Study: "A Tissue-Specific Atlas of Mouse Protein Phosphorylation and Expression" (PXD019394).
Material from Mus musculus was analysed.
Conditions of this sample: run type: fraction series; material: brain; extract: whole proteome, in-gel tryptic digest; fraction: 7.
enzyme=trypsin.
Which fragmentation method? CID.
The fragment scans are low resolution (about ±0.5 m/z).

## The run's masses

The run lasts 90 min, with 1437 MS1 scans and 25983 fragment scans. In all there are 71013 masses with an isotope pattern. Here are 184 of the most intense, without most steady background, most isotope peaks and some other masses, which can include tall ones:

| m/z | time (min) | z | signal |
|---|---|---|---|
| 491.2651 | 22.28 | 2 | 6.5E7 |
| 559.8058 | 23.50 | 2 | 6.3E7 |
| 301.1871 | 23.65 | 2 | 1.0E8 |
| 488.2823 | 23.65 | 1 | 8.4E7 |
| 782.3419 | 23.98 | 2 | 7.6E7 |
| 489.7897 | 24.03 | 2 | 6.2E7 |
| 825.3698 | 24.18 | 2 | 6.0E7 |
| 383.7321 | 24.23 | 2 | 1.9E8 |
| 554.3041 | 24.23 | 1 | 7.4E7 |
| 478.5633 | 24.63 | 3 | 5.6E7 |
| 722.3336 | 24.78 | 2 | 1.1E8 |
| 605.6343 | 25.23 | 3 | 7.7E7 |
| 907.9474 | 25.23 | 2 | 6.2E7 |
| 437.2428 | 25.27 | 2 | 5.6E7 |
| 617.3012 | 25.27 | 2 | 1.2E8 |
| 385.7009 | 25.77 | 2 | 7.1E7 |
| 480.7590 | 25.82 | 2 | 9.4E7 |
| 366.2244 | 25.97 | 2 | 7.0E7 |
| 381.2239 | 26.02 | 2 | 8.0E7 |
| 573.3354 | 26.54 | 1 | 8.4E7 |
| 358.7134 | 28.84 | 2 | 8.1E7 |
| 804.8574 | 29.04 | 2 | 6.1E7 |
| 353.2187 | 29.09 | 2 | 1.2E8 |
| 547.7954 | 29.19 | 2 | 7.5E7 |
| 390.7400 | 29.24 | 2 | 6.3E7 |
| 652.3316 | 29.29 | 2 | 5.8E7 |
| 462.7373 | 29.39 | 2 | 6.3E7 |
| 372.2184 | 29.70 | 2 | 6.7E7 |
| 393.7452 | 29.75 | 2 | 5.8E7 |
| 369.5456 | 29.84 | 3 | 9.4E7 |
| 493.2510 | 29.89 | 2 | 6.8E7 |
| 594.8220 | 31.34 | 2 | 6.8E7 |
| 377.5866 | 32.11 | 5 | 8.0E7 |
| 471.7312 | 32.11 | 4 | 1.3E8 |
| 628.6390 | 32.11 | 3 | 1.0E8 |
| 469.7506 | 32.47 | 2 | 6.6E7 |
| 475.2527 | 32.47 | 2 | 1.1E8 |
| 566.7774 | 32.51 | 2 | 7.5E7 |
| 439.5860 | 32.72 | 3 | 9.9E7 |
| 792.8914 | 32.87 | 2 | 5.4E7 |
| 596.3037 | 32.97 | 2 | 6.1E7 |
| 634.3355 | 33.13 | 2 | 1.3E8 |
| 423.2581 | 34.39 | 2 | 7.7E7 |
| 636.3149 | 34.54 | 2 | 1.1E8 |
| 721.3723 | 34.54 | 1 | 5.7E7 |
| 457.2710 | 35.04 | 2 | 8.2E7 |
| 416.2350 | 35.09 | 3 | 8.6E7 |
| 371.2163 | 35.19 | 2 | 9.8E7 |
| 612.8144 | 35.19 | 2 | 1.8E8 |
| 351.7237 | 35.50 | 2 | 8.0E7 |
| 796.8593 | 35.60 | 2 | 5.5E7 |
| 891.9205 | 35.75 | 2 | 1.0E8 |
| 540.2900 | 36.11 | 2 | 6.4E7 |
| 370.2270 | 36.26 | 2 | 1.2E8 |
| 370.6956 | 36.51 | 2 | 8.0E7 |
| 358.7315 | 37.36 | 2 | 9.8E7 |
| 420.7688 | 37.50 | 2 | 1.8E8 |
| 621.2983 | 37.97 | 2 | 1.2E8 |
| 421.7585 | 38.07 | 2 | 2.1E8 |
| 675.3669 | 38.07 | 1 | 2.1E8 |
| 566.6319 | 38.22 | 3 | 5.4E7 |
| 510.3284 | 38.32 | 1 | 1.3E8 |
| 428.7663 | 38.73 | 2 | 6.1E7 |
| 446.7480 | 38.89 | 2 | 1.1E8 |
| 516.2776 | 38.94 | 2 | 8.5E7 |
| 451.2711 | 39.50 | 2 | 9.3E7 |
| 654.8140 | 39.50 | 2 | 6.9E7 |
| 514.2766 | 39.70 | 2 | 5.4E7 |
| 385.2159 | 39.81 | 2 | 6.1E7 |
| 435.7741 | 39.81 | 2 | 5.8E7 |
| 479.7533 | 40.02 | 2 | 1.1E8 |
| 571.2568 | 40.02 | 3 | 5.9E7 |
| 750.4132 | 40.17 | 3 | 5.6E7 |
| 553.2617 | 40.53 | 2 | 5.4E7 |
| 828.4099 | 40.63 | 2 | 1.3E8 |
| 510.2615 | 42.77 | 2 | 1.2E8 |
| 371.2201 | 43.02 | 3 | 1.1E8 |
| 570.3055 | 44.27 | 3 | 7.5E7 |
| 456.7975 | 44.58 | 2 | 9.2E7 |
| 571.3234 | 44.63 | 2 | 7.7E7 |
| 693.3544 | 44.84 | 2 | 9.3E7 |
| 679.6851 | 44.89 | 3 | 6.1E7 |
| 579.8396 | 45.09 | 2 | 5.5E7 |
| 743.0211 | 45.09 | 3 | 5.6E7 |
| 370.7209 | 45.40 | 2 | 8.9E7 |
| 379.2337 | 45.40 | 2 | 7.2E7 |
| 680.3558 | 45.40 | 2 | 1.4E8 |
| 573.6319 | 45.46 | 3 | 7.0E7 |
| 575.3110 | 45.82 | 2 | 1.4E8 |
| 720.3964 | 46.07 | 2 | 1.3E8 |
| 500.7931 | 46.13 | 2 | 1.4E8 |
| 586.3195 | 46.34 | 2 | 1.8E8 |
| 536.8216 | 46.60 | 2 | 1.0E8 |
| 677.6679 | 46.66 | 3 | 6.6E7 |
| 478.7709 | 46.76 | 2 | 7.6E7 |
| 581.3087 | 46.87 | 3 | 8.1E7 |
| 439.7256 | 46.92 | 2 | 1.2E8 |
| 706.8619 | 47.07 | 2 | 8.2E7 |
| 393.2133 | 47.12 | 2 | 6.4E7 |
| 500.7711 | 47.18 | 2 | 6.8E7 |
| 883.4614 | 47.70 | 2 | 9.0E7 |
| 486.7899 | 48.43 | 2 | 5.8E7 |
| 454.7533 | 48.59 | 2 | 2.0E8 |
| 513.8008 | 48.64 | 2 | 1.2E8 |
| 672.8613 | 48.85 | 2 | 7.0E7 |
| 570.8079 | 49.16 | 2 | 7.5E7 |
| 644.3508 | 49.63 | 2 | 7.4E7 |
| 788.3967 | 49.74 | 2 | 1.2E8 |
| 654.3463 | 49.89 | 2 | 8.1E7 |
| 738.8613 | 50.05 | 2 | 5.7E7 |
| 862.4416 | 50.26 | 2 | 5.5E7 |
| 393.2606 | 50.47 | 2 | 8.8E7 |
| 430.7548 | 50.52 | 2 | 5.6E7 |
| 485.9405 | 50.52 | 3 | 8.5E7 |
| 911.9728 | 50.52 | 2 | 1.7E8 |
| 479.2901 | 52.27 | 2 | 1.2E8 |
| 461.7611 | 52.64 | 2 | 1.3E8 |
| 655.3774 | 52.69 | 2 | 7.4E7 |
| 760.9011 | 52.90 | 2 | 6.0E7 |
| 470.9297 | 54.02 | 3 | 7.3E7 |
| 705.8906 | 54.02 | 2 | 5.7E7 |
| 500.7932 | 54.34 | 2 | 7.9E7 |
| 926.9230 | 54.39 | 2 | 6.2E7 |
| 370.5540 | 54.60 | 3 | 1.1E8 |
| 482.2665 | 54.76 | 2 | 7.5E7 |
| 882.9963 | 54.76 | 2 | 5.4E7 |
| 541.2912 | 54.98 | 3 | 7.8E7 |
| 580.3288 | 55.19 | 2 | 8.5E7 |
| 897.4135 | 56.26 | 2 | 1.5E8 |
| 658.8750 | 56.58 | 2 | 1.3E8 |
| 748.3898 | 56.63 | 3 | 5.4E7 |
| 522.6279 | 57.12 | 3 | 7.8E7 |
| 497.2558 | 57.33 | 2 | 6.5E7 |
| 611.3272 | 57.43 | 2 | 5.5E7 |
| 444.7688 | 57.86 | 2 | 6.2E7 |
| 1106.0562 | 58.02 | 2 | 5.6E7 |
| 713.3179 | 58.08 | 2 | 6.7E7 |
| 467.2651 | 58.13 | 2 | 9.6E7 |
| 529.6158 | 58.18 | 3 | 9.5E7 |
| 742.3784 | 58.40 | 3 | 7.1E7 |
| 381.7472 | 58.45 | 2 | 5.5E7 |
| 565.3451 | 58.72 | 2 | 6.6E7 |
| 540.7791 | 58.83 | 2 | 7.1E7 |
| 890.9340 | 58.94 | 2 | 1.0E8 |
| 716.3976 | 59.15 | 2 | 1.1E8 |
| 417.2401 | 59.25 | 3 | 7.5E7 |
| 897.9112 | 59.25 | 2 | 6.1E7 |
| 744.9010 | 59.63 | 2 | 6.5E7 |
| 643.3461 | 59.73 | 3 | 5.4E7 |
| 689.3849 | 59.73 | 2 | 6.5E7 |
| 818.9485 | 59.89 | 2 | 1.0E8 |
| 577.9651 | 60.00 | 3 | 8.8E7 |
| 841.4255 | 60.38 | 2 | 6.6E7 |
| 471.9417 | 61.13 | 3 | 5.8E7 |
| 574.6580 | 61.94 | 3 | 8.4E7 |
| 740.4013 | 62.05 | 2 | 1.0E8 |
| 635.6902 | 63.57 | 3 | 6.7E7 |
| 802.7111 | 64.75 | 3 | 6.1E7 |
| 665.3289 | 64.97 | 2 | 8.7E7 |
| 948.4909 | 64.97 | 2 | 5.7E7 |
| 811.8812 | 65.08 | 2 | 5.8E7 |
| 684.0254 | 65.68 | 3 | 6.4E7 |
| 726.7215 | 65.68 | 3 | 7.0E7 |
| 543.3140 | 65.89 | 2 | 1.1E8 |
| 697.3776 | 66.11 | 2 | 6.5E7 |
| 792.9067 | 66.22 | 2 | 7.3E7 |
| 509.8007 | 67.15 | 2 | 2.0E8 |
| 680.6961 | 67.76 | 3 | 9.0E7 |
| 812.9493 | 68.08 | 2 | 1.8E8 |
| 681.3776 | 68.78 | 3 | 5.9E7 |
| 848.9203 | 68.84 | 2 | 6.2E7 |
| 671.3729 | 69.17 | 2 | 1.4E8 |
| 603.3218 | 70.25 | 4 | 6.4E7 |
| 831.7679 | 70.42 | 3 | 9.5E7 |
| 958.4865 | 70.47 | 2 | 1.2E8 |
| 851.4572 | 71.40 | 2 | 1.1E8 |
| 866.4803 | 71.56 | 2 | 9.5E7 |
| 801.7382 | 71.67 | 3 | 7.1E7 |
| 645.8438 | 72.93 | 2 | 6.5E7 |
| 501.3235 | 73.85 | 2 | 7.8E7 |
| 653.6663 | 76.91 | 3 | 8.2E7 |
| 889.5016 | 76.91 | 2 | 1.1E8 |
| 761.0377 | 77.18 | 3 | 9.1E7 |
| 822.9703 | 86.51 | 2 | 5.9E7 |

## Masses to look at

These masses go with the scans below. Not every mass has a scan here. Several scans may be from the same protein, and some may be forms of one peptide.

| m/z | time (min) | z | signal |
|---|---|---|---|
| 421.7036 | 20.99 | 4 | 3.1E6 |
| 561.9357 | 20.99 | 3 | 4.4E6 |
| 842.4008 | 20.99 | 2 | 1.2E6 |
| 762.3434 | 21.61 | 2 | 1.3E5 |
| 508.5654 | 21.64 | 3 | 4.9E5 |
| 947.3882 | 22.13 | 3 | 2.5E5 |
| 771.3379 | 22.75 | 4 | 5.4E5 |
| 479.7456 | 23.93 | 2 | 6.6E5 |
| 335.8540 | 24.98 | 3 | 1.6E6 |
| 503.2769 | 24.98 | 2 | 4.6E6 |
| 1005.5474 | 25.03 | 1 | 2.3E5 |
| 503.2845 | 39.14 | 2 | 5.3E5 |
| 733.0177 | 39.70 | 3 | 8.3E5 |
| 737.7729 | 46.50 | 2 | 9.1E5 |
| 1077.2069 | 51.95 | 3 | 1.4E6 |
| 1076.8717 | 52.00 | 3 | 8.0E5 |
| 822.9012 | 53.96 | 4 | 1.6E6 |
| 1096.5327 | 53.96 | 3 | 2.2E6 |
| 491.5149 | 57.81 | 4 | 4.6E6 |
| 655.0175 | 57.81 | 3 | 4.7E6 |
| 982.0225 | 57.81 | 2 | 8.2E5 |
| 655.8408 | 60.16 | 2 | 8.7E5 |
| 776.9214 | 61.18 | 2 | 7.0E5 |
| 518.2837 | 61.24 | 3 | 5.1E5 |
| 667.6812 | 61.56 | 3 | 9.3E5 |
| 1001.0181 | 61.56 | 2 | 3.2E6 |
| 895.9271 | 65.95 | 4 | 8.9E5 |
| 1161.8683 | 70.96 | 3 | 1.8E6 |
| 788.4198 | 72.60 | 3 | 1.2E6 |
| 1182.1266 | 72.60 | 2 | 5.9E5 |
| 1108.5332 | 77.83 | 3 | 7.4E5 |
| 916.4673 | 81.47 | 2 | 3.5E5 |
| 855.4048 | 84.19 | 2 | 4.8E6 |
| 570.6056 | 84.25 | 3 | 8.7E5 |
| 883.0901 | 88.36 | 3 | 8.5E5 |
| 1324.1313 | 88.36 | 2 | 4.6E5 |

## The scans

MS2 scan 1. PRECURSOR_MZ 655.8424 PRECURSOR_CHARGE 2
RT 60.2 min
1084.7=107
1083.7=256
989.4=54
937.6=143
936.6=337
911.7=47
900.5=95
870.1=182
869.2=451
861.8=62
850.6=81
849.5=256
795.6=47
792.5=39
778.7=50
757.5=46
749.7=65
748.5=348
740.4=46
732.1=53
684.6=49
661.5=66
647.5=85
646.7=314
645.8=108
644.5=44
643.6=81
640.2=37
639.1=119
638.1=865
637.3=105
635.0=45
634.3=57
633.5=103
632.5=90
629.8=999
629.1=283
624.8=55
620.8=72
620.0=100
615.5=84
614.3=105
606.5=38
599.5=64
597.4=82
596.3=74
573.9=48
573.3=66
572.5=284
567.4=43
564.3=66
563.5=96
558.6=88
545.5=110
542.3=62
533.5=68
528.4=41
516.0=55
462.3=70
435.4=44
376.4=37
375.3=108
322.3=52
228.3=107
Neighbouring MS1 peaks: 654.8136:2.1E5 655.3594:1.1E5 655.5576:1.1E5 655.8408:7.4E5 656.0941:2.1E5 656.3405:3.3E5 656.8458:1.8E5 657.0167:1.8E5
Peak identities: [(748.5, "y6"), (936.6, "y8"), (646.7, "prec-18^2"), (849.5, "y7"), (1083.7, "y9"), (937.6, "y8+i"), (375.3, "b3"), (228.3, "b2"), (1084.7, "y9+i"), (633.5, "b6-17"), (563.5, "b5"), (632.5, "b6-18"), (850.6, "y7+i"), (462.3, "b4"), (661.5, "y5"), (749.7, "y6+i"), (599.5, "y10^2"), (322.3, "y2"), (435.4, "y3"), (376.4, "b3+i")]
Proposed sequence: LNFSTSPEIFR (0.99)
From: La-related protein 6 (Larp6, Q8BN59)

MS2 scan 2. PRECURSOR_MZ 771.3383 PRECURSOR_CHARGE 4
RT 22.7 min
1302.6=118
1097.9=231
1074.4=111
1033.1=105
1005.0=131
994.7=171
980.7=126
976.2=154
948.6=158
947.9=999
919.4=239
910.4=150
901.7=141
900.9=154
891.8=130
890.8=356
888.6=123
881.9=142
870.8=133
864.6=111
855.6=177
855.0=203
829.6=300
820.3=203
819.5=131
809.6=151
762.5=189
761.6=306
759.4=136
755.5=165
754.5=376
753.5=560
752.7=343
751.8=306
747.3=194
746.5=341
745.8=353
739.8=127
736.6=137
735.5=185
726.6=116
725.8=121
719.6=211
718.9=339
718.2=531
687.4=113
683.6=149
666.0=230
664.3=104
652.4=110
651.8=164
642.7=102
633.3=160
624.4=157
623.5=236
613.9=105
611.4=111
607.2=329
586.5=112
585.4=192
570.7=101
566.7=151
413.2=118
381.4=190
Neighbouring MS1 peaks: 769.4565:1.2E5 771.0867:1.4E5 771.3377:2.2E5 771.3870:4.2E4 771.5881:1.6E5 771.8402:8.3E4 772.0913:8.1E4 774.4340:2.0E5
Peak identities: [(947.9, "b23^2 or y32^3"), (890.8, "b21^2"), (718.9, "b16^2"), (751.8, "y26^3 or y16^2"), (829.6, "b8"), (919.4, "b22^2"), (623.5, "y12^2"), (1097.9, "b27^2"), (855.0, "b20^2"), (381.4, "y3"), (994.7, "y24^2"), (651.8, "y13^2"), (633.3, "b13^2"), (976.2, "b24^2"), (819.5, "b19^2"), (1302.6, "y13"), (687.4, "y14^2"), (1074.4, "y9"), (611.4, "y5"), (1033.1, "b26^2")]
Proposed sequence: LKTENAGDQHGGGGGGGSGAAGGGGGENYDDPHK isolated at M+1 (0.85) / other (0.15)
From: Heterogeneous nuclear ribonucleoprotein L (Hnrnpl, Q8R081)

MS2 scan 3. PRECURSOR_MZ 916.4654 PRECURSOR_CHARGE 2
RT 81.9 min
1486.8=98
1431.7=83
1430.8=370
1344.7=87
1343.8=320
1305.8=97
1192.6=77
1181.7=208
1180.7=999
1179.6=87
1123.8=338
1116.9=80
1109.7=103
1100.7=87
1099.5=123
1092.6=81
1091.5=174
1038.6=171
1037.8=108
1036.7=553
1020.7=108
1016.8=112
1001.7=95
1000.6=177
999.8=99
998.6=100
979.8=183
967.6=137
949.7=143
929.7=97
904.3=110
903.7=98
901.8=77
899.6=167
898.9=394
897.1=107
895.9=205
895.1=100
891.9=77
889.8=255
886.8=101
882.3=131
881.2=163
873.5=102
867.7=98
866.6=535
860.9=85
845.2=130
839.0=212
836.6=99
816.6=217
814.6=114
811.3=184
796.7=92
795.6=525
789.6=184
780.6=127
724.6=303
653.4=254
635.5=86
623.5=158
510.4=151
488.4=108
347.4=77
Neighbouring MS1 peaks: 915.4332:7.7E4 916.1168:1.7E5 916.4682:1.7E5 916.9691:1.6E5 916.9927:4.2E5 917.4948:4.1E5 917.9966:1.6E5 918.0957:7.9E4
Peak identities: [(653.4, "y5"), (816.6, "y6"), (1000.6, "y8"), (780.6, "y13^2"), (1099.5, "y9"), (814.6, "b9-18"), (1016.8, "b11"), (998.6, "b11-18"), (903.7, "b10"), (929.7, "y7"), (1001.7, "y8+i"), (1179.6, "b12"), (1100.7, "y9+i"), (635.5, "y5-18")]
Proposed sequence: GGTGVTLFVALYDYEAR (0.90)
From: Tyrosine-protein kinase Fyn (Fyn, P39688)

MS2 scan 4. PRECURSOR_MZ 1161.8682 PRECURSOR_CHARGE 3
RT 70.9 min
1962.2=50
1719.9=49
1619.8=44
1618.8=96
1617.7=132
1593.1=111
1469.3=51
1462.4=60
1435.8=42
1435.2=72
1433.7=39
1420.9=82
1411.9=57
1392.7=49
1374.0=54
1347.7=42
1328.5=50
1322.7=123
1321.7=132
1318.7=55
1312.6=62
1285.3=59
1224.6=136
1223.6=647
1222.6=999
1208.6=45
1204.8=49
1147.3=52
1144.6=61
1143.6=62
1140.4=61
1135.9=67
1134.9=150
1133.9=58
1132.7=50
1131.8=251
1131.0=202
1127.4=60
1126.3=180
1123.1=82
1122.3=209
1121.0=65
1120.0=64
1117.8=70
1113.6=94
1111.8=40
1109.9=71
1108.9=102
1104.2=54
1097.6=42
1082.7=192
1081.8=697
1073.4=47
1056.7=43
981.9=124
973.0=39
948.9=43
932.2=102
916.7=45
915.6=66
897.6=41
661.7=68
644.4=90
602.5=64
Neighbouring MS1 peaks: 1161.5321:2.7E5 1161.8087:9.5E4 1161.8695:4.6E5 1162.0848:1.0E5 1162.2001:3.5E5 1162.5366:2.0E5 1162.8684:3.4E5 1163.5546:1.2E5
Peak identities: [(1081.8, "b21^2"), (1122.3, "b22-18^2"), (1131.0, "b22^2"), (1126.3, "y9"), (1617.7, "b16"), (1593.1, "y29^2"), (1618.8, "b16+i"), (644.4, "b6"), (1420.9, "y26^2"), (915.6, "b9"), (1127.4, "y9+i"), (1285.3, "y23^2"), (916.7, "b9+i"), (1435.8, "y12"), (897.6, "b9-18")]
Proposed sequence: VTVPSC[Carbamidomethyl]PSSPC[Carbamidomethyl]SSVTASTENLVPDYWIDGSN[Deamidated]R (0.60) / VTVPSC[Carbamidomethyl]PSSPC[Carbamidomethyl]SSVTASTENLVPDYWIDGSNR isolated at M+1 (0.15) / other (0.25)
The 1 Da shift has two readings: isotope or deamidation.
From: Calcium/calmodulin-dependent protein kinase type IV (Camk4, P08414), if the peptide is right

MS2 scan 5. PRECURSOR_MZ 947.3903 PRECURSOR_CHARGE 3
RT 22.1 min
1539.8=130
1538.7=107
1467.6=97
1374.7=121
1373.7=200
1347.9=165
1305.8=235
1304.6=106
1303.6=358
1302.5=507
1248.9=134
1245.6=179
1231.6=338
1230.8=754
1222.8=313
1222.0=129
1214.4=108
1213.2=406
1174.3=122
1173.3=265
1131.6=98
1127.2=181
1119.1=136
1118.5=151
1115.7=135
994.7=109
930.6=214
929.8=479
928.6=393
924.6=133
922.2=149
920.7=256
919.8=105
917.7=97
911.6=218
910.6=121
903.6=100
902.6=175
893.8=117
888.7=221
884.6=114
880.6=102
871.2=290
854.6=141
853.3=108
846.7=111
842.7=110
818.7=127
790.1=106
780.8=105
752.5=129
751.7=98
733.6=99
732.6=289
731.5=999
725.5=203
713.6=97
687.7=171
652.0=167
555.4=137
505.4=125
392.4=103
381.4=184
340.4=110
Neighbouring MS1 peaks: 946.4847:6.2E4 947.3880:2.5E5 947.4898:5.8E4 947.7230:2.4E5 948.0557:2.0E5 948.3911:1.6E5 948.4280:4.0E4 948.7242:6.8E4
Peak identities: [(1230.8, "b29^2"), (1302.5, "y13"), (1213.2, "y28^2"), (928.6, "y22-18^2"), (1303.6, "y13+i"), (1173.3, "b28^2"), (1305.8, "y30^2"), (888.7, "y7"), (725.5, "b18-18^2"), (1373.7, "y14"), (381.4, "y3"), (1127.2, "y26^2"), (1245.6, "y12"), (652.0, "y13^2"), (1347.9, "b31^2"), (1115.7, "b27^2"), (1248.9, "y29^2"), (910.6, "b9"), (1374.7, "y14+i"), (846.7, "b22-18^2"), (994.7, "y24^2"), (853.3, "b8"), (1538.7, "b19"), (880.6, "y20^2"), (751.7, "y16^2"), (1131.6, "y10"), (1467.6, "b18")]
Proposed sequence: TENAGDQHGGGGGGGSGAAGGGGGENYDDPHK (0.99)
From: Heterogeneous nuclear ribonucleoprotein L (Hnrnpl, Q8R081)

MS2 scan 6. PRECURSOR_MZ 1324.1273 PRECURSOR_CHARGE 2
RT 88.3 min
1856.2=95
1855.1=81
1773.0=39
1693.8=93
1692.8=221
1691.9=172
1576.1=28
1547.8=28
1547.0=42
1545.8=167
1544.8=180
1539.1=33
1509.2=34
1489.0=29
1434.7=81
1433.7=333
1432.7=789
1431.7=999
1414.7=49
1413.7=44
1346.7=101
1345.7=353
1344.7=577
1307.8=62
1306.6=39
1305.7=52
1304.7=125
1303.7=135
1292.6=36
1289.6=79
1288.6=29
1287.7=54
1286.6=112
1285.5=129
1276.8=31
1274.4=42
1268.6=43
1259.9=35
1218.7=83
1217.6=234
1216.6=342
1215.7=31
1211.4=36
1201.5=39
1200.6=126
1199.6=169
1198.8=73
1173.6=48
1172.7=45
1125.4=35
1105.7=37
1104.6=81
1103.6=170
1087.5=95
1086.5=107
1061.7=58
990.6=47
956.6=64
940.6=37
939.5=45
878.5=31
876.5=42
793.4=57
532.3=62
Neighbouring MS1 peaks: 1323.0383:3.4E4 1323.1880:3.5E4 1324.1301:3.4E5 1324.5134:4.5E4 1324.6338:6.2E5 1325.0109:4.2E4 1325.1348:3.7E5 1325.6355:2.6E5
Peak identities: [(1431.7, "y12"), (1432.7, "y12+i"), (1344.7, "y11"), (1345.7, "y11+i"), (1216.6, "b9"), (1217.6, "b9+i"), (1692.8, "y14+i"), (1544.8, "y13"), (1691.9, "y14"), (1103.6, "b8"), (1199.6, "b9-17"), (1545.8, "y13+i"), (1303.7, "b10"), (1285.5, "b10-18"), (1200.6, "b9-17+i"), (1304.7, "b10+i"), (1086.5, "b8-17"), (1856.2, "y15+i"), (1104.6, "b8+i"), (1855.1, "y15"), (532.3, "y5"), (1061.7, "y9"), (793.4, "b6"), (1414.7, "y12-17"), (939.5, "b7-17"), (1413.7, "y12-18"), (1773.0, "b13")]
Proposed sequence: ILNC[Carbamidomethyl]EYYFISPWWDEVSLNAK (0.90)
From: Calcium/calmodulin-dependent protein kinase type IV (Camk4, P08414)

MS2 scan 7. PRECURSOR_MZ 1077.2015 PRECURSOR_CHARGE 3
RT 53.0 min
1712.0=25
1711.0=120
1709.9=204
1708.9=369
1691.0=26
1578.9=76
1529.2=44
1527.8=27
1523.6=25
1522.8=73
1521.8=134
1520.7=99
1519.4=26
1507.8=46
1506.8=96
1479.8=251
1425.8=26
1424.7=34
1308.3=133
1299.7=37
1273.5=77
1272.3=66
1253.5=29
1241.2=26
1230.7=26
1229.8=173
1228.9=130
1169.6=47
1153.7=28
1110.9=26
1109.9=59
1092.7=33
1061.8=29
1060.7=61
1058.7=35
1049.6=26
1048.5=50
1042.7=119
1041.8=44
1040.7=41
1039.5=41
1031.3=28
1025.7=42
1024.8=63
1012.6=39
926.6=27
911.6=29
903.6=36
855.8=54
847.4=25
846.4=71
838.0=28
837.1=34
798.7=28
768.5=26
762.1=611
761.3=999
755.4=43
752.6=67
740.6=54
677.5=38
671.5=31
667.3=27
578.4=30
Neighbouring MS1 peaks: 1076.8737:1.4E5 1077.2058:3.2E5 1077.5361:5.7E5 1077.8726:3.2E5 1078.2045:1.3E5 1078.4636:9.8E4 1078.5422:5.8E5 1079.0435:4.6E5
Peak identities: [(761.3, "y14^2"), (1708.9, "b17"), (1709.9, "b17+i"), (1521.8, "y14"), (1308.3, "y25^2"), (1522.8, "y14+i"), (740.6, "y6"), (1169.6, "y10"), (1012.6, "b11"), (903.6, "b18^2"), (1424.7, "y13"), (1031.3, "b21^2"), (798.7, "b16^2"), (926.6, "y8"), (1691.0, "b17-18"), (1425.8, "y13+i")]
Proposed sequence: SVVESIASPAAPNKEDIPPSAENAN[Deamidated]STTLYR (0.80) / other (0.20)
From: Serine/threonine-protein kinase PAK 3 (Pak3, Q61036), if the peptide is right

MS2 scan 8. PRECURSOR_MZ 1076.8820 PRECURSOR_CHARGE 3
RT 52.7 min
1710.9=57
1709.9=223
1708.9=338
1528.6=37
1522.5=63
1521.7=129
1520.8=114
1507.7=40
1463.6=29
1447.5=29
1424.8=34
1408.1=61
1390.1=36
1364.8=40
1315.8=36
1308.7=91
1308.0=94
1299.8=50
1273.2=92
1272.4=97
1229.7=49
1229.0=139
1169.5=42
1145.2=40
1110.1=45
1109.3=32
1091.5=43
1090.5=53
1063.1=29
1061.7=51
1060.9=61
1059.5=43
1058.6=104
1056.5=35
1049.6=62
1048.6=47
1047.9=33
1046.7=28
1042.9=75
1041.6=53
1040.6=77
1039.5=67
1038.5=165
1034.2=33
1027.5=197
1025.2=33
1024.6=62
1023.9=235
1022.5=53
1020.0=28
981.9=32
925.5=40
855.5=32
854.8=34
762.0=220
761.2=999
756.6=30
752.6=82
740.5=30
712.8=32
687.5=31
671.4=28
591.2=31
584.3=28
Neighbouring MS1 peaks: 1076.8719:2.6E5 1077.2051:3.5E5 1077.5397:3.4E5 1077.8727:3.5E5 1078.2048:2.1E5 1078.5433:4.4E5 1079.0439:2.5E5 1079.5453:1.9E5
Peak identities: [(761.2, "y14^2"), (1708.9, "b17"), (1709.9, "b17+i"), (1229.0, "y23^2"), (1521.7, "y29^2"), (1520.8, "y14"), (1272.4, "y24^2"), (1308.0, "y25^2"), (1308.7, "y12-18"), (925.5, "y8"), (740.5, "y6")]
Proposed sequence: SVVESIASPAAPNKEDIPPSAENANSTTLYR (0.90)
From: Serine/threonine-protein kinase PAK 3 (Pak3, Q61036)

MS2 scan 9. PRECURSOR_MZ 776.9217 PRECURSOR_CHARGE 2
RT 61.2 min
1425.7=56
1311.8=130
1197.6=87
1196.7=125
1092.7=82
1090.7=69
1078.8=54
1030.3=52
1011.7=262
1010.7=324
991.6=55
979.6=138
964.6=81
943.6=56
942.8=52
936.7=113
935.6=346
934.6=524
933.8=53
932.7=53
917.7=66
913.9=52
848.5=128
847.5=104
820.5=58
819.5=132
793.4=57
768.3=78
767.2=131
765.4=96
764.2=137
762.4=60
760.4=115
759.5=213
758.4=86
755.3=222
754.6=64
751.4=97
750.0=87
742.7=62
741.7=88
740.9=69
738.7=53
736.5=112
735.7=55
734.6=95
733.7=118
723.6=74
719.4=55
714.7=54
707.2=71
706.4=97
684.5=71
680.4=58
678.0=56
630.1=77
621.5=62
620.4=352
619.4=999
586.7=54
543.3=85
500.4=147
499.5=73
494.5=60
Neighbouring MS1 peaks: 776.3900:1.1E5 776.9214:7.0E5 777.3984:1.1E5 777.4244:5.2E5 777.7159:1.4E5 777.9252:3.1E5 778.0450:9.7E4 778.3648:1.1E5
Peak identities: [(619.4, "y5"), (934.6, "b8"), (620.4, "y5+i"), (935.6, "b8+i"), (1010.7, "y8"), (1011.7, "y8+i"), (819.5, "b7"), (1311.8, "y11"), (1196.7, "y10"), (847.5, "y7"), (706.4, "b6"), (1197.6, "y10+i"), (543.3, "b5"), (1092.7, "y9-17"), (917.7, "b8-17"), (820.5, "b7+i")]
Proposed sequence: KLDSVYLDPLAYR (0.99)
From: Gasdermin-E (Gsdme, Q9Z2D3)

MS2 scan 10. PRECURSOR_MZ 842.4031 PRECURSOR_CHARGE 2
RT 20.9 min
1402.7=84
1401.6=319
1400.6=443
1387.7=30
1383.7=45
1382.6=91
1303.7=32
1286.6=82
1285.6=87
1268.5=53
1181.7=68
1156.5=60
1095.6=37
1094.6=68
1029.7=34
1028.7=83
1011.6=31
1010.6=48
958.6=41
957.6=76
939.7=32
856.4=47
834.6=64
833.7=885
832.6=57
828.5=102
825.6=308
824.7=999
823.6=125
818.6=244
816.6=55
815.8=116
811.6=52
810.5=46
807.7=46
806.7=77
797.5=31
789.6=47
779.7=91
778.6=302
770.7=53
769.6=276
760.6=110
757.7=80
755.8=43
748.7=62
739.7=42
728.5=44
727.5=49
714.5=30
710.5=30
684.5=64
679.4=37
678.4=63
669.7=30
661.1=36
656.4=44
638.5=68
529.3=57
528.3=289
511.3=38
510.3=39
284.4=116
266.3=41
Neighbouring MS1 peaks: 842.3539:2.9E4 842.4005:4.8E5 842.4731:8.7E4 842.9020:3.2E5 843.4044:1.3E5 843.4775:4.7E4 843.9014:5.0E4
Peak identities: [(833.7, "prec-18^2"), (1400.6, "b14"), (1401.6, "b14+i"), (528.3, "y4"), (769.6, "y6 or b15^2"), (284.4, "y2"), (760.6, "b15-18^2"), (828.5, "b9"), (1382.6, "b14-18"), (1285.6, "b13"), (1028.7, "b11"), (1286.6, "b13+i"), (757.7, "y14^2"), (957.6, "y8"), (1181.7, "y10"), (1094.6, "y9"), (638.5, "y5-18"), (678.4, "y12^2"), (1156.5, "b12"), (529.3, "y4+i"), (727.5, "b8"), (1010.6, "b11-18"), (856.4, "y7"), (810.5, "b9-18"), (656.4, "y5"), (958.6, "y8+i"), (266.3, "y2-18"), (510.3, "y4-18"), (1095.6, "y9+i"), (1029.7, "b11+i"), (939.7, "y8-18"), (1011.6, "b11-18+i")]
Proposed sequence: LGSASSSHTSIQEN[Deamidated]HK (0.98)
From: Calcium/calmodulin-dependent protein kinase type IV (Camk4, P08414)

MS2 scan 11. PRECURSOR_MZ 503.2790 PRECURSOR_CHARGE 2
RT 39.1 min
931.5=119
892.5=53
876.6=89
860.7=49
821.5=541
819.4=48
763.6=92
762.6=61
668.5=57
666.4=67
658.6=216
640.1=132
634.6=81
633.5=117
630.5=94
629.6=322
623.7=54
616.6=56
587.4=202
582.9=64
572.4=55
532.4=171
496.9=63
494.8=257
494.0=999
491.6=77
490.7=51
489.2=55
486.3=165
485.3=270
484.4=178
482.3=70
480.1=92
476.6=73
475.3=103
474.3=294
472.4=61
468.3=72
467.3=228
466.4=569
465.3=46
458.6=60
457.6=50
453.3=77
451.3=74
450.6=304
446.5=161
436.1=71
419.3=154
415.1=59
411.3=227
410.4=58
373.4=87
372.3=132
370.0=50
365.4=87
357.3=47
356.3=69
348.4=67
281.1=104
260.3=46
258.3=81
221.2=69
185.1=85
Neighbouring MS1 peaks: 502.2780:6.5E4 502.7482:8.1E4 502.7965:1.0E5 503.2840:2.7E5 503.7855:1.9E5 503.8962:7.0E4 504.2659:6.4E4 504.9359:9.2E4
Peak identities: [(494.0, "prec-18^2"), (821.5, "y7"), (474.3, "y4"), (411.3, "y7^2"), (658.6, "y6"), (587.4, "y5"), (532.4, "b5"), (419.3, "b4"), (633.5, "b6"), (475.3, "y4+i"), (185.1, "b2"), (258.3, "y2-18"), (356.3, "y3-17"), (348.4, "b3"), (892.5, "y8")]
Proposed sequence: LAYAITPEK (0.65) / other (0.35)
From: Sodium-dependent dopamine transporter (Slc6a3, Q61327), if the peptide is right

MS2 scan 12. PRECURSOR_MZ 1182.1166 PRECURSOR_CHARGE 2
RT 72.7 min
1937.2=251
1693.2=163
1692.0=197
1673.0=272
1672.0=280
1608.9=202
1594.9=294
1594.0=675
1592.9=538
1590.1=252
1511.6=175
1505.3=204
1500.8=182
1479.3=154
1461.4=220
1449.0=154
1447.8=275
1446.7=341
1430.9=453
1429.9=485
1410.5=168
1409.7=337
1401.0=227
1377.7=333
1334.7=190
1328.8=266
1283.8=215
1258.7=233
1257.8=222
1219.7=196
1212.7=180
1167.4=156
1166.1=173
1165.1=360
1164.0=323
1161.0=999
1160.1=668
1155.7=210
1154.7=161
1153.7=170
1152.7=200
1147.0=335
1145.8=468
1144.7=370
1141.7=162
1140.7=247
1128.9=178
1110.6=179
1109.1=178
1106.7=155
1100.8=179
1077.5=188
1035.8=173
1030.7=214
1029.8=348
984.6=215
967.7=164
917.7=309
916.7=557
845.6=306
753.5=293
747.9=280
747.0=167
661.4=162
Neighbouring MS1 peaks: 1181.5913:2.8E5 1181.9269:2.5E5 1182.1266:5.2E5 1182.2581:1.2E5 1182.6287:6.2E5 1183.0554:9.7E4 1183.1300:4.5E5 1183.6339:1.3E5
Peak identities: [(916.7, "y9"), (1592.9, "y15"), (1429.9, "y14"), (1430.9, "y14+i"), (1144.7, "y11"), (1029.8, "y10"), (917.7, "y9+i"), (845.6, "y8"), (753.5, "b9-18"), (1328.8, "y13"), (1937.2, "y19"), (1257.8, "y12"), (1030.7, "y10+i"), (1692.0, "y16"), (1219.7, "b13"), (1334.7, "b14"), (1500.8, "b16-18"), (1106.7, "b12")]
Proposed sequence: IGQGASGTVYTALDIATGQEVAIK (0.90)
From: Serine/threonine-protein kinase PAK 3 (Pak3, Q61036)

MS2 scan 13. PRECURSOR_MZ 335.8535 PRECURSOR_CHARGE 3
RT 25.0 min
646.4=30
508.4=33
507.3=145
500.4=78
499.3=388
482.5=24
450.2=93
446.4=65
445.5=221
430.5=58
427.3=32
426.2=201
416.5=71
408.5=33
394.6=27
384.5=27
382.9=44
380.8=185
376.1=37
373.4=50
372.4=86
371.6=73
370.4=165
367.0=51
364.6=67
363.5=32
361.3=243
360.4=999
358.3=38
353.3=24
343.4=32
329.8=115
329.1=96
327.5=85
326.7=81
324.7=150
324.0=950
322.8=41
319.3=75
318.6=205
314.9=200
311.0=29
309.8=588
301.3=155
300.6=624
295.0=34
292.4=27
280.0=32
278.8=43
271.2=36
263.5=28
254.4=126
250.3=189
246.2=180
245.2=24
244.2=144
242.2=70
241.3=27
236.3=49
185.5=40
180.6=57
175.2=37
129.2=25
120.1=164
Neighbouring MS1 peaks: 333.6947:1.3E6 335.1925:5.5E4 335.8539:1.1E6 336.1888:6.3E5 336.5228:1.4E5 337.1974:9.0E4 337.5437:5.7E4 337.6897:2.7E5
Peak identities: [(360.4, "y3"), (324.0, "b5^2"), (309.8, "y5-18^2"), (499.3, "b4"), (361.3, "y3+i"), (318.6, "y5^2"), (314.9, "b5-18^2"), (250.3, "b4^2"), (380.8, "b6^2"), (246.2, "y2"), (370.4, "b3"), (120.1, "imm. F"), (507.3, "y4"), (254.4, "y4^2"), (500.4, "b4+i"), (242.2, "b2"), (175.2, "y1"), (508.4, "y4+i"), (646.4, "b5")]
Proposed sequence: KLQEFNAR (0.99)
From: Calcium/calmodulin-dependent protein kinase type IV (Camk4, P08414)

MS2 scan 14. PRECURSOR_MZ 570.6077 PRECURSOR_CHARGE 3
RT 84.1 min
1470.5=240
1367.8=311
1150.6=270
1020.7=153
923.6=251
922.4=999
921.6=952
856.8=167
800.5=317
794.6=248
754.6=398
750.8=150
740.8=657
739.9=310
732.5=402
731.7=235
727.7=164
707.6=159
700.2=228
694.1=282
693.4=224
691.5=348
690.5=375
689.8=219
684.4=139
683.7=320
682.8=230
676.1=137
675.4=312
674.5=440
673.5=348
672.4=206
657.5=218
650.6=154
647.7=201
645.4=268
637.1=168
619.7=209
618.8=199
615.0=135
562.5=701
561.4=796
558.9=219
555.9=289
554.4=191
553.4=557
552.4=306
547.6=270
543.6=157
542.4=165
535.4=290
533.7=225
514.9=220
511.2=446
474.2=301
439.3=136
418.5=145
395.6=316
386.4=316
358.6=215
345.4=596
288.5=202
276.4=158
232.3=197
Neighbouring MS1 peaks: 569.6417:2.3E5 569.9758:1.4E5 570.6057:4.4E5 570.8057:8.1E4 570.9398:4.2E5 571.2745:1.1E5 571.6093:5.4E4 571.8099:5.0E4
Peak identities: [(921.6, "b8"), (561.4, "y5"), (345.4, "y3"), (511.2, "b9^2"), (674.5, "b12-18^2"), (690.5, "y6"), (683.7, "b12^2"), (395.6, "y7^2"), (739.9, "b13^2"), (474.2, "y4"), (645.4, "b6"), (533.7, "y9^2"), (672.4, "y6-18"), (618.8, "b11^2"), (232.3, "y2"), (1020.7, "b9")]
Proposed sequence: DPLGDFFEVESELGR (0.99)
From: Calcium/calmodulin-dependent protein kinase type IV (Camk4, P08414)

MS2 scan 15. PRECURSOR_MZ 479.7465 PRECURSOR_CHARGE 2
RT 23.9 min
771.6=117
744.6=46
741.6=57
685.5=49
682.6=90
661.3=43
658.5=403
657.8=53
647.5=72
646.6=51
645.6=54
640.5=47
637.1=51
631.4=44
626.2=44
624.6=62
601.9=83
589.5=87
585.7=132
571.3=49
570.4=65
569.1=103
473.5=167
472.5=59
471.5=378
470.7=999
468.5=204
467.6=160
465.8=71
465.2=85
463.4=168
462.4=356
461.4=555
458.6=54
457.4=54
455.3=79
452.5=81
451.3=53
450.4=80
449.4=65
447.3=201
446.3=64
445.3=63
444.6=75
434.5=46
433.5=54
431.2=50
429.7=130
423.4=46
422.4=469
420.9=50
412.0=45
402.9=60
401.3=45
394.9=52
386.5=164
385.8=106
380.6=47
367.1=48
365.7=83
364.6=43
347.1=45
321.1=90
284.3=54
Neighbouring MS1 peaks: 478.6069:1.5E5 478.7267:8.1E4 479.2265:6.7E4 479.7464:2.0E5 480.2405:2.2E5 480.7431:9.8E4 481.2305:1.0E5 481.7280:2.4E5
Peak identities: none
Proposed sequence: no peptide assigned

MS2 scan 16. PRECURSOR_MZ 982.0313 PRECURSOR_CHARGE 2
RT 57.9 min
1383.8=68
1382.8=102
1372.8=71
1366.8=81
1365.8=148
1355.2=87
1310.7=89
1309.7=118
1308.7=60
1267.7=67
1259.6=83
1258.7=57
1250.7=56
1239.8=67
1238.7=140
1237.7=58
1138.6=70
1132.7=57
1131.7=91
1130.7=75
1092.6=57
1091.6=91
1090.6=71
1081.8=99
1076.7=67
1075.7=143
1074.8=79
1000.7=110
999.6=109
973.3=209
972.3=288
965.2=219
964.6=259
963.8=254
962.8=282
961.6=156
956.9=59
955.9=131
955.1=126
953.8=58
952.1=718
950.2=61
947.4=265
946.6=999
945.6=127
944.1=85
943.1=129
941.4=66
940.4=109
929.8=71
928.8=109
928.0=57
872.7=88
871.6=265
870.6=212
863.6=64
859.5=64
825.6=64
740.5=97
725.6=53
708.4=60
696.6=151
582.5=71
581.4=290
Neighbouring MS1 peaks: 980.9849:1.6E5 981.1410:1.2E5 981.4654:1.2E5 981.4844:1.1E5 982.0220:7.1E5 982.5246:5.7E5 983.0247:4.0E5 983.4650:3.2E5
Peak identities: [(581.4, "y5"), (962.8, "y8"), (871.6, "b8-17"), (870.6, "b8-18"), (696.6, "y6"), (1365.8, "b12-17"), (1075.7, "y9"), (1238.7, "y10"), (945.6, "y8-17"), (1309.7, "y11"), (1382.8, "b12"), (740.5, "y13^2"), (1310.7, "y11+i"), (872.7, "b8-17+i"), (1366.8, "b12-17+i"), (582.5, "y5+i"), (1138.6, "b10"), (1383.8, "b12+i"), (1076.7, "y9+i"), (1267.7, "b11"), (825.6, "y7"), (708.4, "b7-17"), (1250.7, "b11-17"), (725.6, "b7")]
Proposed sequence: QILEAVAYLHEN[Deamidated]GIVHR (0.98)
From: Calcium/calmodulin-dependent protein kinase type IV (Camk4, P08414)

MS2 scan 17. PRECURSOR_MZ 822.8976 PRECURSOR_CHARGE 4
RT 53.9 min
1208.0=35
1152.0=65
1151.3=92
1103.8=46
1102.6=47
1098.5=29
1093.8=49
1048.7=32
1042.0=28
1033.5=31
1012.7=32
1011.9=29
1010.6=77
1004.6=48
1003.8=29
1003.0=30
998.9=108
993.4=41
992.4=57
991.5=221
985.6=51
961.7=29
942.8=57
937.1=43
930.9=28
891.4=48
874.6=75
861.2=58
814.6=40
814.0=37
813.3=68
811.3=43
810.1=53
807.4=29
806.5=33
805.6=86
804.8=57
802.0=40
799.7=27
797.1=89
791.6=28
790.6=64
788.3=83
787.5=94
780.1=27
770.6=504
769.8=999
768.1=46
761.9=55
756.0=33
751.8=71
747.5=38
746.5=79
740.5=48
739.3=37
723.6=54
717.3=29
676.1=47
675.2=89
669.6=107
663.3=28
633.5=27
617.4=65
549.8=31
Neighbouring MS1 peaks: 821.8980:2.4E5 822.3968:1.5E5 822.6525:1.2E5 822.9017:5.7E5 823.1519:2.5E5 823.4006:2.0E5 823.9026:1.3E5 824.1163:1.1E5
Peak identities: [(1151.3, "y21-18^2 or b21^2"), (797.1, "b15^2"), (746.5, "y7"), (874.6, "y8"), (617.4, "y6"), (1102.6, "y10"), (747.5, "y7+i"), (1098.5, "b10")]
Proposed sequence: FEGEPATHTQPGVQLQSN[Deamidated]TYDLQESNVGLK (0.55) / FEGEPATHTQPGVQLQSNTYDLQESNVGLK isolated at M+1 (0.15) / FEGEPATHTQPGVQLQ[Deamidated]SNTYDLQESNVGLK (0.10) / FEGEPATHTQPGVQ[Deamidated]LQSNTYDLQESNVGLK (0.10)
From: Septin-6 (Septin6, Q9R1T4)

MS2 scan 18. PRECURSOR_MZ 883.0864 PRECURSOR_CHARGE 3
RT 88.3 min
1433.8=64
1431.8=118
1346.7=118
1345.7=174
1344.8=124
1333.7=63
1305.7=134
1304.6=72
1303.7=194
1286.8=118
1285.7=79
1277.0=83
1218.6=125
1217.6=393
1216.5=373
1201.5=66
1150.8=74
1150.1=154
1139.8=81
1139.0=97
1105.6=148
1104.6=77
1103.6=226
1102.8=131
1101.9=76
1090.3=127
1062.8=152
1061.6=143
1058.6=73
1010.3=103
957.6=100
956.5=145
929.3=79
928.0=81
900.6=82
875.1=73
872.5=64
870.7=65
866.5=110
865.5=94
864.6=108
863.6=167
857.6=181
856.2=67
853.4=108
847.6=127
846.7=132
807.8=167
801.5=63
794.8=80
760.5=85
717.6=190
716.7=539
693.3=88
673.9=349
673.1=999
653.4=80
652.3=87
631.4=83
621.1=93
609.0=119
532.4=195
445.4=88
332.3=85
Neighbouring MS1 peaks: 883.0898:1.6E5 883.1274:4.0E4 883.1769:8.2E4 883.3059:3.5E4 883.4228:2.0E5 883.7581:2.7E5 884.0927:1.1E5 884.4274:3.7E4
The same neutral mass as scan 6, in a different charge state and at about the same time. The peaks in common include scan 6's b8, b9, b10, y5, y9, y11 and y12.
Peak identities: [(673.1, "y11^2"), (716.7, "y12^2"), (1216.5, "b9"), (1103.6, "b8"), (532.4, "y5"), (1303.7, "b10"), (857.6, "y8-18"), (956.5, "b7"), (1061.6, "y9"), (846.7, "y14^2"), (1344.8, "y11"), (609.0, "b9^2"), (1431.8, "y12"), (957.6, "b7+i"), (445.4, "y4"), (652.3, "b10^2"), (332.3, "y3"), (760.5, "y7"), (631.4, "y6"), (928.0, "y15^2"), (1285.7, "b10-18"), (1104.6, "b8+i"), (1058.6, "b16^2"), (1304.6, "b10+i")]
Proposed sequence: ILNC[Carbamidomethyl]EYYFISPWWDEVSLNAK (0.99)
From: Calcium/calmodulin-dependent protein kinase type IV (Camk4, P08414)

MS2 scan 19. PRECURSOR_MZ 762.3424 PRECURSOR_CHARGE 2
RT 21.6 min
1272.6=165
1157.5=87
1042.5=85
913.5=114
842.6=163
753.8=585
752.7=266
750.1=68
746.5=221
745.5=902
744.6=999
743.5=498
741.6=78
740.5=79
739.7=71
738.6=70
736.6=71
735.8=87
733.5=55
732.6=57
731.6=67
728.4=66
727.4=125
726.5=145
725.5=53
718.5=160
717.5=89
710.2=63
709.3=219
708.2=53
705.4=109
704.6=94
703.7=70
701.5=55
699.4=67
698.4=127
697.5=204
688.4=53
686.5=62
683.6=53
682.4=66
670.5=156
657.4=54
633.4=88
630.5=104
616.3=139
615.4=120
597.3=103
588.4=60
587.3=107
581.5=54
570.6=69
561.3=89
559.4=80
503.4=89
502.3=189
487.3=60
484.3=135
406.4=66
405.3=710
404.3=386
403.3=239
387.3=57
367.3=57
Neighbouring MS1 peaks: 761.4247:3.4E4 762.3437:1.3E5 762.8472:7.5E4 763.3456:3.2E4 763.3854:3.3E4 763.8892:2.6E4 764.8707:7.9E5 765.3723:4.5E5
Peak identities: [(753.8, "prec-18^2"), (1272.6, "y12"), (842.6, "y8"), (670.5, "y6"), (913.5, "y9"), (705.4, "y13^2"), (1157.5, "y11"), (1042.5, "y10"), (682.4, "b6"), (367.3, "b3")]
Proposed sequence: NHDDEATAGTHLSR (0.90)
From: La-related protein 6 (Larp6, Q8BN59)

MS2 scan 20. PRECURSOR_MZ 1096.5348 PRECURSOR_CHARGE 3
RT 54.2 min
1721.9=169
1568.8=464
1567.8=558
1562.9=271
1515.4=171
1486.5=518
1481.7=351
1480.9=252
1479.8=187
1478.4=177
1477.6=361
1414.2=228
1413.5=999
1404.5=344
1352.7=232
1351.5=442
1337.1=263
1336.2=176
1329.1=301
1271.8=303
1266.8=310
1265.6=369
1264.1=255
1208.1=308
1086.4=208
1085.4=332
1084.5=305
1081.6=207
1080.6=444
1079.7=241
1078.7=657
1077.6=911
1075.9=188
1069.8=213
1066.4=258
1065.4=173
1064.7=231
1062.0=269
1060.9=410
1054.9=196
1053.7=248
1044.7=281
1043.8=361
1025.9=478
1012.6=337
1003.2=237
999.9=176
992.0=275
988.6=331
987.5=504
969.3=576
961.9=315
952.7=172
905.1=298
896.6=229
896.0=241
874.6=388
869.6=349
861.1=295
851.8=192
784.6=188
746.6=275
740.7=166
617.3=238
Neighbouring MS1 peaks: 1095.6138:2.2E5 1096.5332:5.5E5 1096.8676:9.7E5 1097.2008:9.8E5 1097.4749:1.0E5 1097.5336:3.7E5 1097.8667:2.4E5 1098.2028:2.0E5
Peak identities: [(1413.5, "y26^2"), (969.3, "y17^2"), (1567.8, "y14"), (1486.5, "b27^2"), (987.5, "y9"), (1568.8, "y14+i"), (1351.5, "b13"), (874.6, "y8"), (1265.6, "y11"), (869.6, "b8"), (988.6, "y9+i"), (961.9, "b18^2"), (1266.8, "y11+i"), (1271.8, "b23^2"), (1329.1, "y24^2"), (905.1, "y16^2"), (861.1, "b16^2"), (746.6, "y7"), (1480.9, "y13"), (617.3, "y6"), (1003.2, "b19-18^2"), (1352.7, "b13+i"), (784.6, "y14^2"), (1479.8, "b14"), (1336.2, "b24^2")]
Proposed sequence: FEGEPATHTQPGVQLQSNTYDLQESNVGLK (0.99)
From: Septin-6 (Septin6, Q9R1T4)

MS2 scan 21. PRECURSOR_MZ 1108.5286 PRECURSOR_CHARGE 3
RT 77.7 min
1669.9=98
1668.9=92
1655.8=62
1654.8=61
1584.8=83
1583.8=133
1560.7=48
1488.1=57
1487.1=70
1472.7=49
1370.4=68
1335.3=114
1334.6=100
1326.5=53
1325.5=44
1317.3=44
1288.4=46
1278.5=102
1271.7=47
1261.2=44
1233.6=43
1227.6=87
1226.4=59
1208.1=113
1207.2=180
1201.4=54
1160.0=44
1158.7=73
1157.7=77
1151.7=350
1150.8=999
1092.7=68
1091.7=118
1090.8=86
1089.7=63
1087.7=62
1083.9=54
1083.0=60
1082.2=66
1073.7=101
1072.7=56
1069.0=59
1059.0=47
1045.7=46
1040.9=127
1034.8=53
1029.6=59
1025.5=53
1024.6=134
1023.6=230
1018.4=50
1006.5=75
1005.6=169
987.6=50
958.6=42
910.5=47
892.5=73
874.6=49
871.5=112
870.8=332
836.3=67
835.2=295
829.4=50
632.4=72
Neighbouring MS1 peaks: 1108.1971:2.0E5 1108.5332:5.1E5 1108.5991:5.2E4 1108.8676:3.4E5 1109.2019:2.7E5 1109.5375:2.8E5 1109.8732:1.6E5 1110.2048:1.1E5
Peak identities: [(1150.8, "y20^2"), (870.8, "y15^2"), (1023.6, "b10"), (1005.6, "b10-18"), (1024.6, "b10+i"), (1583.8, "b15"), (1584.8, "b15+i"), (1006.5, "b10-18+i"), (1655.8, "b16+i"), (1654.8, "b16"), (1029.6, "y8"), (829.4, "y6"), (1560.7, "b28^2"), (910.5, "b9"), (1271.7, "y10"), (1059.0, "y18^2"), (958.6, "y7")]
Proposed sequence: SLTTGETGYIPSNYVAPVDSIQ[Deamidated]AEEWYFGK (0.45) / SLTTGETGYIPSN[Deamidated]YVAPVDSIQAEEWYFGK (0.20) / SLTTGETGYIPSNYVAPVDSIQAEEWYFGK isolated at M+1 (0.05) / other (0.30)
From: Tyrosine-protein kinase Fyn (Fyn, P39688), if the peptide is right

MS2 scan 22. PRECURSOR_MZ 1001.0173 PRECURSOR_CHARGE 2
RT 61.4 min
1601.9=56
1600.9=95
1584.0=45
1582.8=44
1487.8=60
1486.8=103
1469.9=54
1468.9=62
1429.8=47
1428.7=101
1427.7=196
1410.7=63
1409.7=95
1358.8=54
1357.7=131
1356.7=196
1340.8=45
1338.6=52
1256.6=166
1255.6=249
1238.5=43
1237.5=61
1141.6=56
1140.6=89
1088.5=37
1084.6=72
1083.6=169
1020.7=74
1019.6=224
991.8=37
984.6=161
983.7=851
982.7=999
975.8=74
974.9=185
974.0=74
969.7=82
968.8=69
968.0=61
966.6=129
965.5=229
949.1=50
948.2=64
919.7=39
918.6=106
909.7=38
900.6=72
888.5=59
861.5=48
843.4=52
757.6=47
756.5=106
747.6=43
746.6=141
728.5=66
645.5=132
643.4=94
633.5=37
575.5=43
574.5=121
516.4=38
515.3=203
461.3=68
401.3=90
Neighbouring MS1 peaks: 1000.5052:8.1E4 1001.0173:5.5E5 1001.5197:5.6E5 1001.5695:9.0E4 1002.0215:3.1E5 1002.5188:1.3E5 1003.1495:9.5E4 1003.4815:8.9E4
Peak identities: [(982.7, "y8"), (1255.6, "y11"), (965.5, "y8-17 or y17^2"), (1019.6, "b10"), (515.3, "y4"), (1356.7, "y12"), (1427.7, "y13"), (1083.6, "y9"), (1256.6, "y11+i"), (746.6, "b7"), (645.5, "b6"), (1357.7, "y12+i"), (574.5, "b5"), (756.5, "y6"), (918.6, "b9"), (1486.8, "b14"), (1428.7, "y13+i"), (1600.9, "b15"), (1409.7, "y13-18"), (643.4, "y5"), (401.3, "y3"), (1140.6, "y10"), (1020.7, "b10+i"), (900.6, "b9-18"), (1084.6, "y9+i"), (461.3, "b4"), (728.5, "b7-18"), (1468.9, "b14-18"), (1487.8, "b14+i"), (1601.9, "b15+i"), (1141.6, "y10+i"), (1358.8, "b13"), (843.4, "b8-18"), (861.5, "b8"), (757.6, "y6+i"), (1340.8, "b13-18"), (1582.8, "b15-18"), (575.5, "b5+i"), (747.6, "b7+i"), (919.7, "b9+i"), (516.4, "y4+i")]
Proposed sequence: ALYLIATN[Deamidated]GTPELQNPER (0.99)
From: Serine/threonine-protein kinase PAK 3 (Pak3, Q61036)

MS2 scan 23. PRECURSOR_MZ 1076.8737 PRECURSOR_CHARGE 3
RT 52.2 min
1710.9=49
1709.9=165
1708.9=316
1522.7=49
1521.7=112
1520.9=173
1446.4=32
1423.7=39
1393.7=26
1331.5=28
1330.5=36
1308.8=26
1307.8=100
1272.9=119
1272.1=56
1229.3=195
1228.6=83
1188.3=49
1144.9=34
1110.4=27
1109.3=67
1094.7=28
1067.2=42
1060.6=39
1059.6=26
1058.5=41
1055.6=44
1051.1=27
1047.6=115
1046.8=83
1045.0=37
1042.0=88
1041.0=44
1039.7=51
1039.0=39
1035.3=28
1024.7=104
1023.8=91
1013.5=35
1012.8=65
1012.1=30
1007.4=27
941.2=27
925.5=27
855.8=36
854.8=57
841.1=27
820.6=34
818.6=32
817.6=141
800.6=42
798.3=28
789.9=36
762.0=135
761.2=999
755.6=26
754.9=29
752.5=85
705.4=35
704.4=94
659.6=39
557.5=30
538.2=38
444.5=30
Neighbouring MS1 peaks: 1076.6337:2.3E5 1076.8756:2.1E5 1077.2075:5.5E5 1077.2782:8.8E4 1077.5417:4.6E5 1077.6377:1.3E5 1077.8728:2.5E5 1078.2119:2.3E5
The same precursor as scan 8 and at about the same time. Shared peaks include that scan's b17, y8, y14, y14^2, y23^2 and y25^2.
Peak identities: [(761.2, "y14^2"), (1708.9, "b17"), (1520.9, "y14"), (1709.9, "b17+i"), (817.6, "y15^2"), (1521.7, "y14+i"), (1307.8, "y25^2"), (1228.6, "y23^2"), (1109.3, "y20^2"), (1012.8, "b11"), (854.8, "y7"), (1039.7, "y9"), (1188.3, "b24^2"), (1423.7, "y13"), (1060.6, "y19^2"), (855.8, "y7+i"), (1144.9, "y21^2"), (1446.4, "b29^2"), (925.5, "y8")]
Proposed sequence: SVVESIASPAAPNKEDIPPSAENANSTTLYR (0.90)
From: Serine/threonine-protein kinase PAK 3 (Pak3, Q61036)

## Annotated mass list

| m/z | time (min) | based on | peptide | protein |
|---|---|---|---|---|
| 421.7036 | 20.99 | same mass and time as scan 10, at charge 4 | LGSASSSHTSIQEN[Deamidated]HK | Camk4 |
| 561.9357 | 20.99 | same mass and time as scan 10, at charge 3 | LGSASSSHTSIQEN[Deamidated]HK | Camk4 |
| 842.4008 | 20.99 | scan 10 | LGSASSSHTSIQEN[Deamidated]HK | Camk4 |
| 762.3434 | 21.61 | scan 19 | NHDDEATAGTHLSR | Larp6 |
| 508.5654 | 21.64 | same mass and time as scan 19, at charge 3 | NHDDEATAGTHLSR | Larp6 |
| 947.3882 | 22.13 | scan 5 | TENAGDQHGGGGGGGSGAAGGGGGENYDDPHK | Hnrnpl |
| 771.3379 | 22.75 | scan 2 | LKTENAGDQHGGGGGGGSGAAGGGGGENYDDPHK isolated at M+1 | Hnrnpl |
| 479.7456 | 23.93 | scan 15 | not assigned | - |
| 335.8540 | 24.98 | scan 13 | KLQEFNAR | Camk4 |
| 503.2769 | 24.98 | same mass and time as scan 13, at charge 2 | KLQEFNAR | Camk4 |
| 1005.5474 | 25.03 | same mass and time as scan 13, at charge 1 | KLQEFNAR | Camk4 |
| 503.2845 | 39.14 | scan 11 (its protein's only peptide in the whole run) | LAYAITPEK (uncertain) | Slc6a3, if the peptide is right (rests on one peptide) |
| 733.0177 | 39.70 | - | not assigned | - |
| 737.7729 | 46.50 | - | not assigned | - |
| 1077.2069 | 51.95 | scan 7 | SVVESIASPAAPNKEDIPPSAENAN[Deamidated]STTLYR (uncertain) | Pak3, if the peptide is right |
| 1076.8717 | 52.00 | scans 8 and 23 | SVVESIASPAAPNKEDIPPSAENANSTTLYR | Pak3 |
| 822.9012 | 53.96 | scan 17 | FEGEPATHTQPGVQLQSN[Deamidated]TYDLQESNVGLK (modification uncertain) | Septin6 |
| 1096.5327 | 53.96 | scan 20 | FEGEPATHTQPGVQLQSNTYDLQESNVGLK | Septin6 |
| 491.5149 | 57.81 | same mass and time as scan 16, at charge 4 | QILEAVAYLHEN[Deamidated]GIVHR | Camk4 |
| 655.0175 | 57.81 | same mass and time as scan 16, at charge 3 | QILEAVAYLHEN[Deamidated]GIVHR | Camk4 |
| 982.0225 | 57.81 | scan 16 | QILEAVAYLHEN[Deamidated]GIVHR | Camk4 |
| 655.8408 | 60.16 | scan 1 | LNFSTSPEIFR | Larp6 |
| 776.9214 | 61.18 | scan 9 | KLDSVYLDPLAYR | Gsdme |
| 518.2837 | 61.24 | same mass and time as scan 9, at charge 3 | KLDSVYLDPLAYR | Gsdme |
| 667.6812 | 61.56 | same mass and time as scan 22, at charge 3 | ALYLIATN[Deamidated]GTPELQNPER | Pak3 |
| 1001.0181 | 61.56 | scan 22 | ALYLIATN[Deamidated]GTPELQNPER | Pak3 |
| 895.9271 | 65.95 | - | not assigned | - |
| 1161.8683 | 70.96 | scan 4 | VTVPSC[Carbamidomethyl]PSSPC[Carbamidomethyl]SSVTASTENLVPDYWIDGSN[Deamidated]R (uncertain) | Camk4, if the peptide is right |
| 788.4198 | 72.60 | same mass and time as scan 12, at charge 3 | IGQGASGTVYTALDIATGQEVAIK | Pak3 |
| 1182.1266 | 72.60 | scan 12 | IGQGASGTVYTALDIATGQEVAIK | Pak3 |
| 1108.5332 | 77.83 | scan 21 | SLTTGETGYIPSNYVAPVDSIQ[Deamidated]AEEWYFGK (only a guess) | Fyn, if the peptide is right |
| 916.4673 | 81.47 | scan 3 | GGTGVTLFVALYDYEAR | Fyn |
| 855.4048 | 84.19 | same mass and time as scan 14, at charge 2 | DPLGDFFEVESELGR | Camk4 |
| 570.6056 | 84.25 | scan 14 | DPLGDFFEVESELGR | Camk4 |
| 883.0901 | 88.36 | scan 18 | ILNC[Carbamidomethyl]EYYFISPWWDEVSLNAK | Camk4 |
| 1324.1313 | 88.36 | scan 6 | ILNC[Carbamidomethyl]EYYFISPWWDEVSLNAK | Camk4 |

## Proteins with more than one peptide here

- Scans 1 and 19: 2 peptides of La-related protein 6 (Larp6, Q8BN59). These scans cover residues 305-318 and 404-414 of its 492 residues.
- Scans 2 and 5: 2 peptides of Heterogeneous nuclear ribonucleoprotein L (Hnrnpl, Q8R081). These scans cover residues 61-94 of its 586 residues.
- Scans 6, 10, 13, 14, 16 and 18: 5 peptides of Calcium/calmodulin-dependent protein kinase type IV (Camk4, P08414). These scans cover residues 36-50, 143-159, 250-270, 312-319 and 335-350 of its 469 residues. Scan 4 may belong here too.
- Scans 8, 12, 22 and 23: 3 peptides of Serine/threonine-protein kinase PAK 3 (Pak3, Q61036). These scans cover residues 220-250, 289-312 and 485-502 of its 559 residues. Scan 7 may belong here too.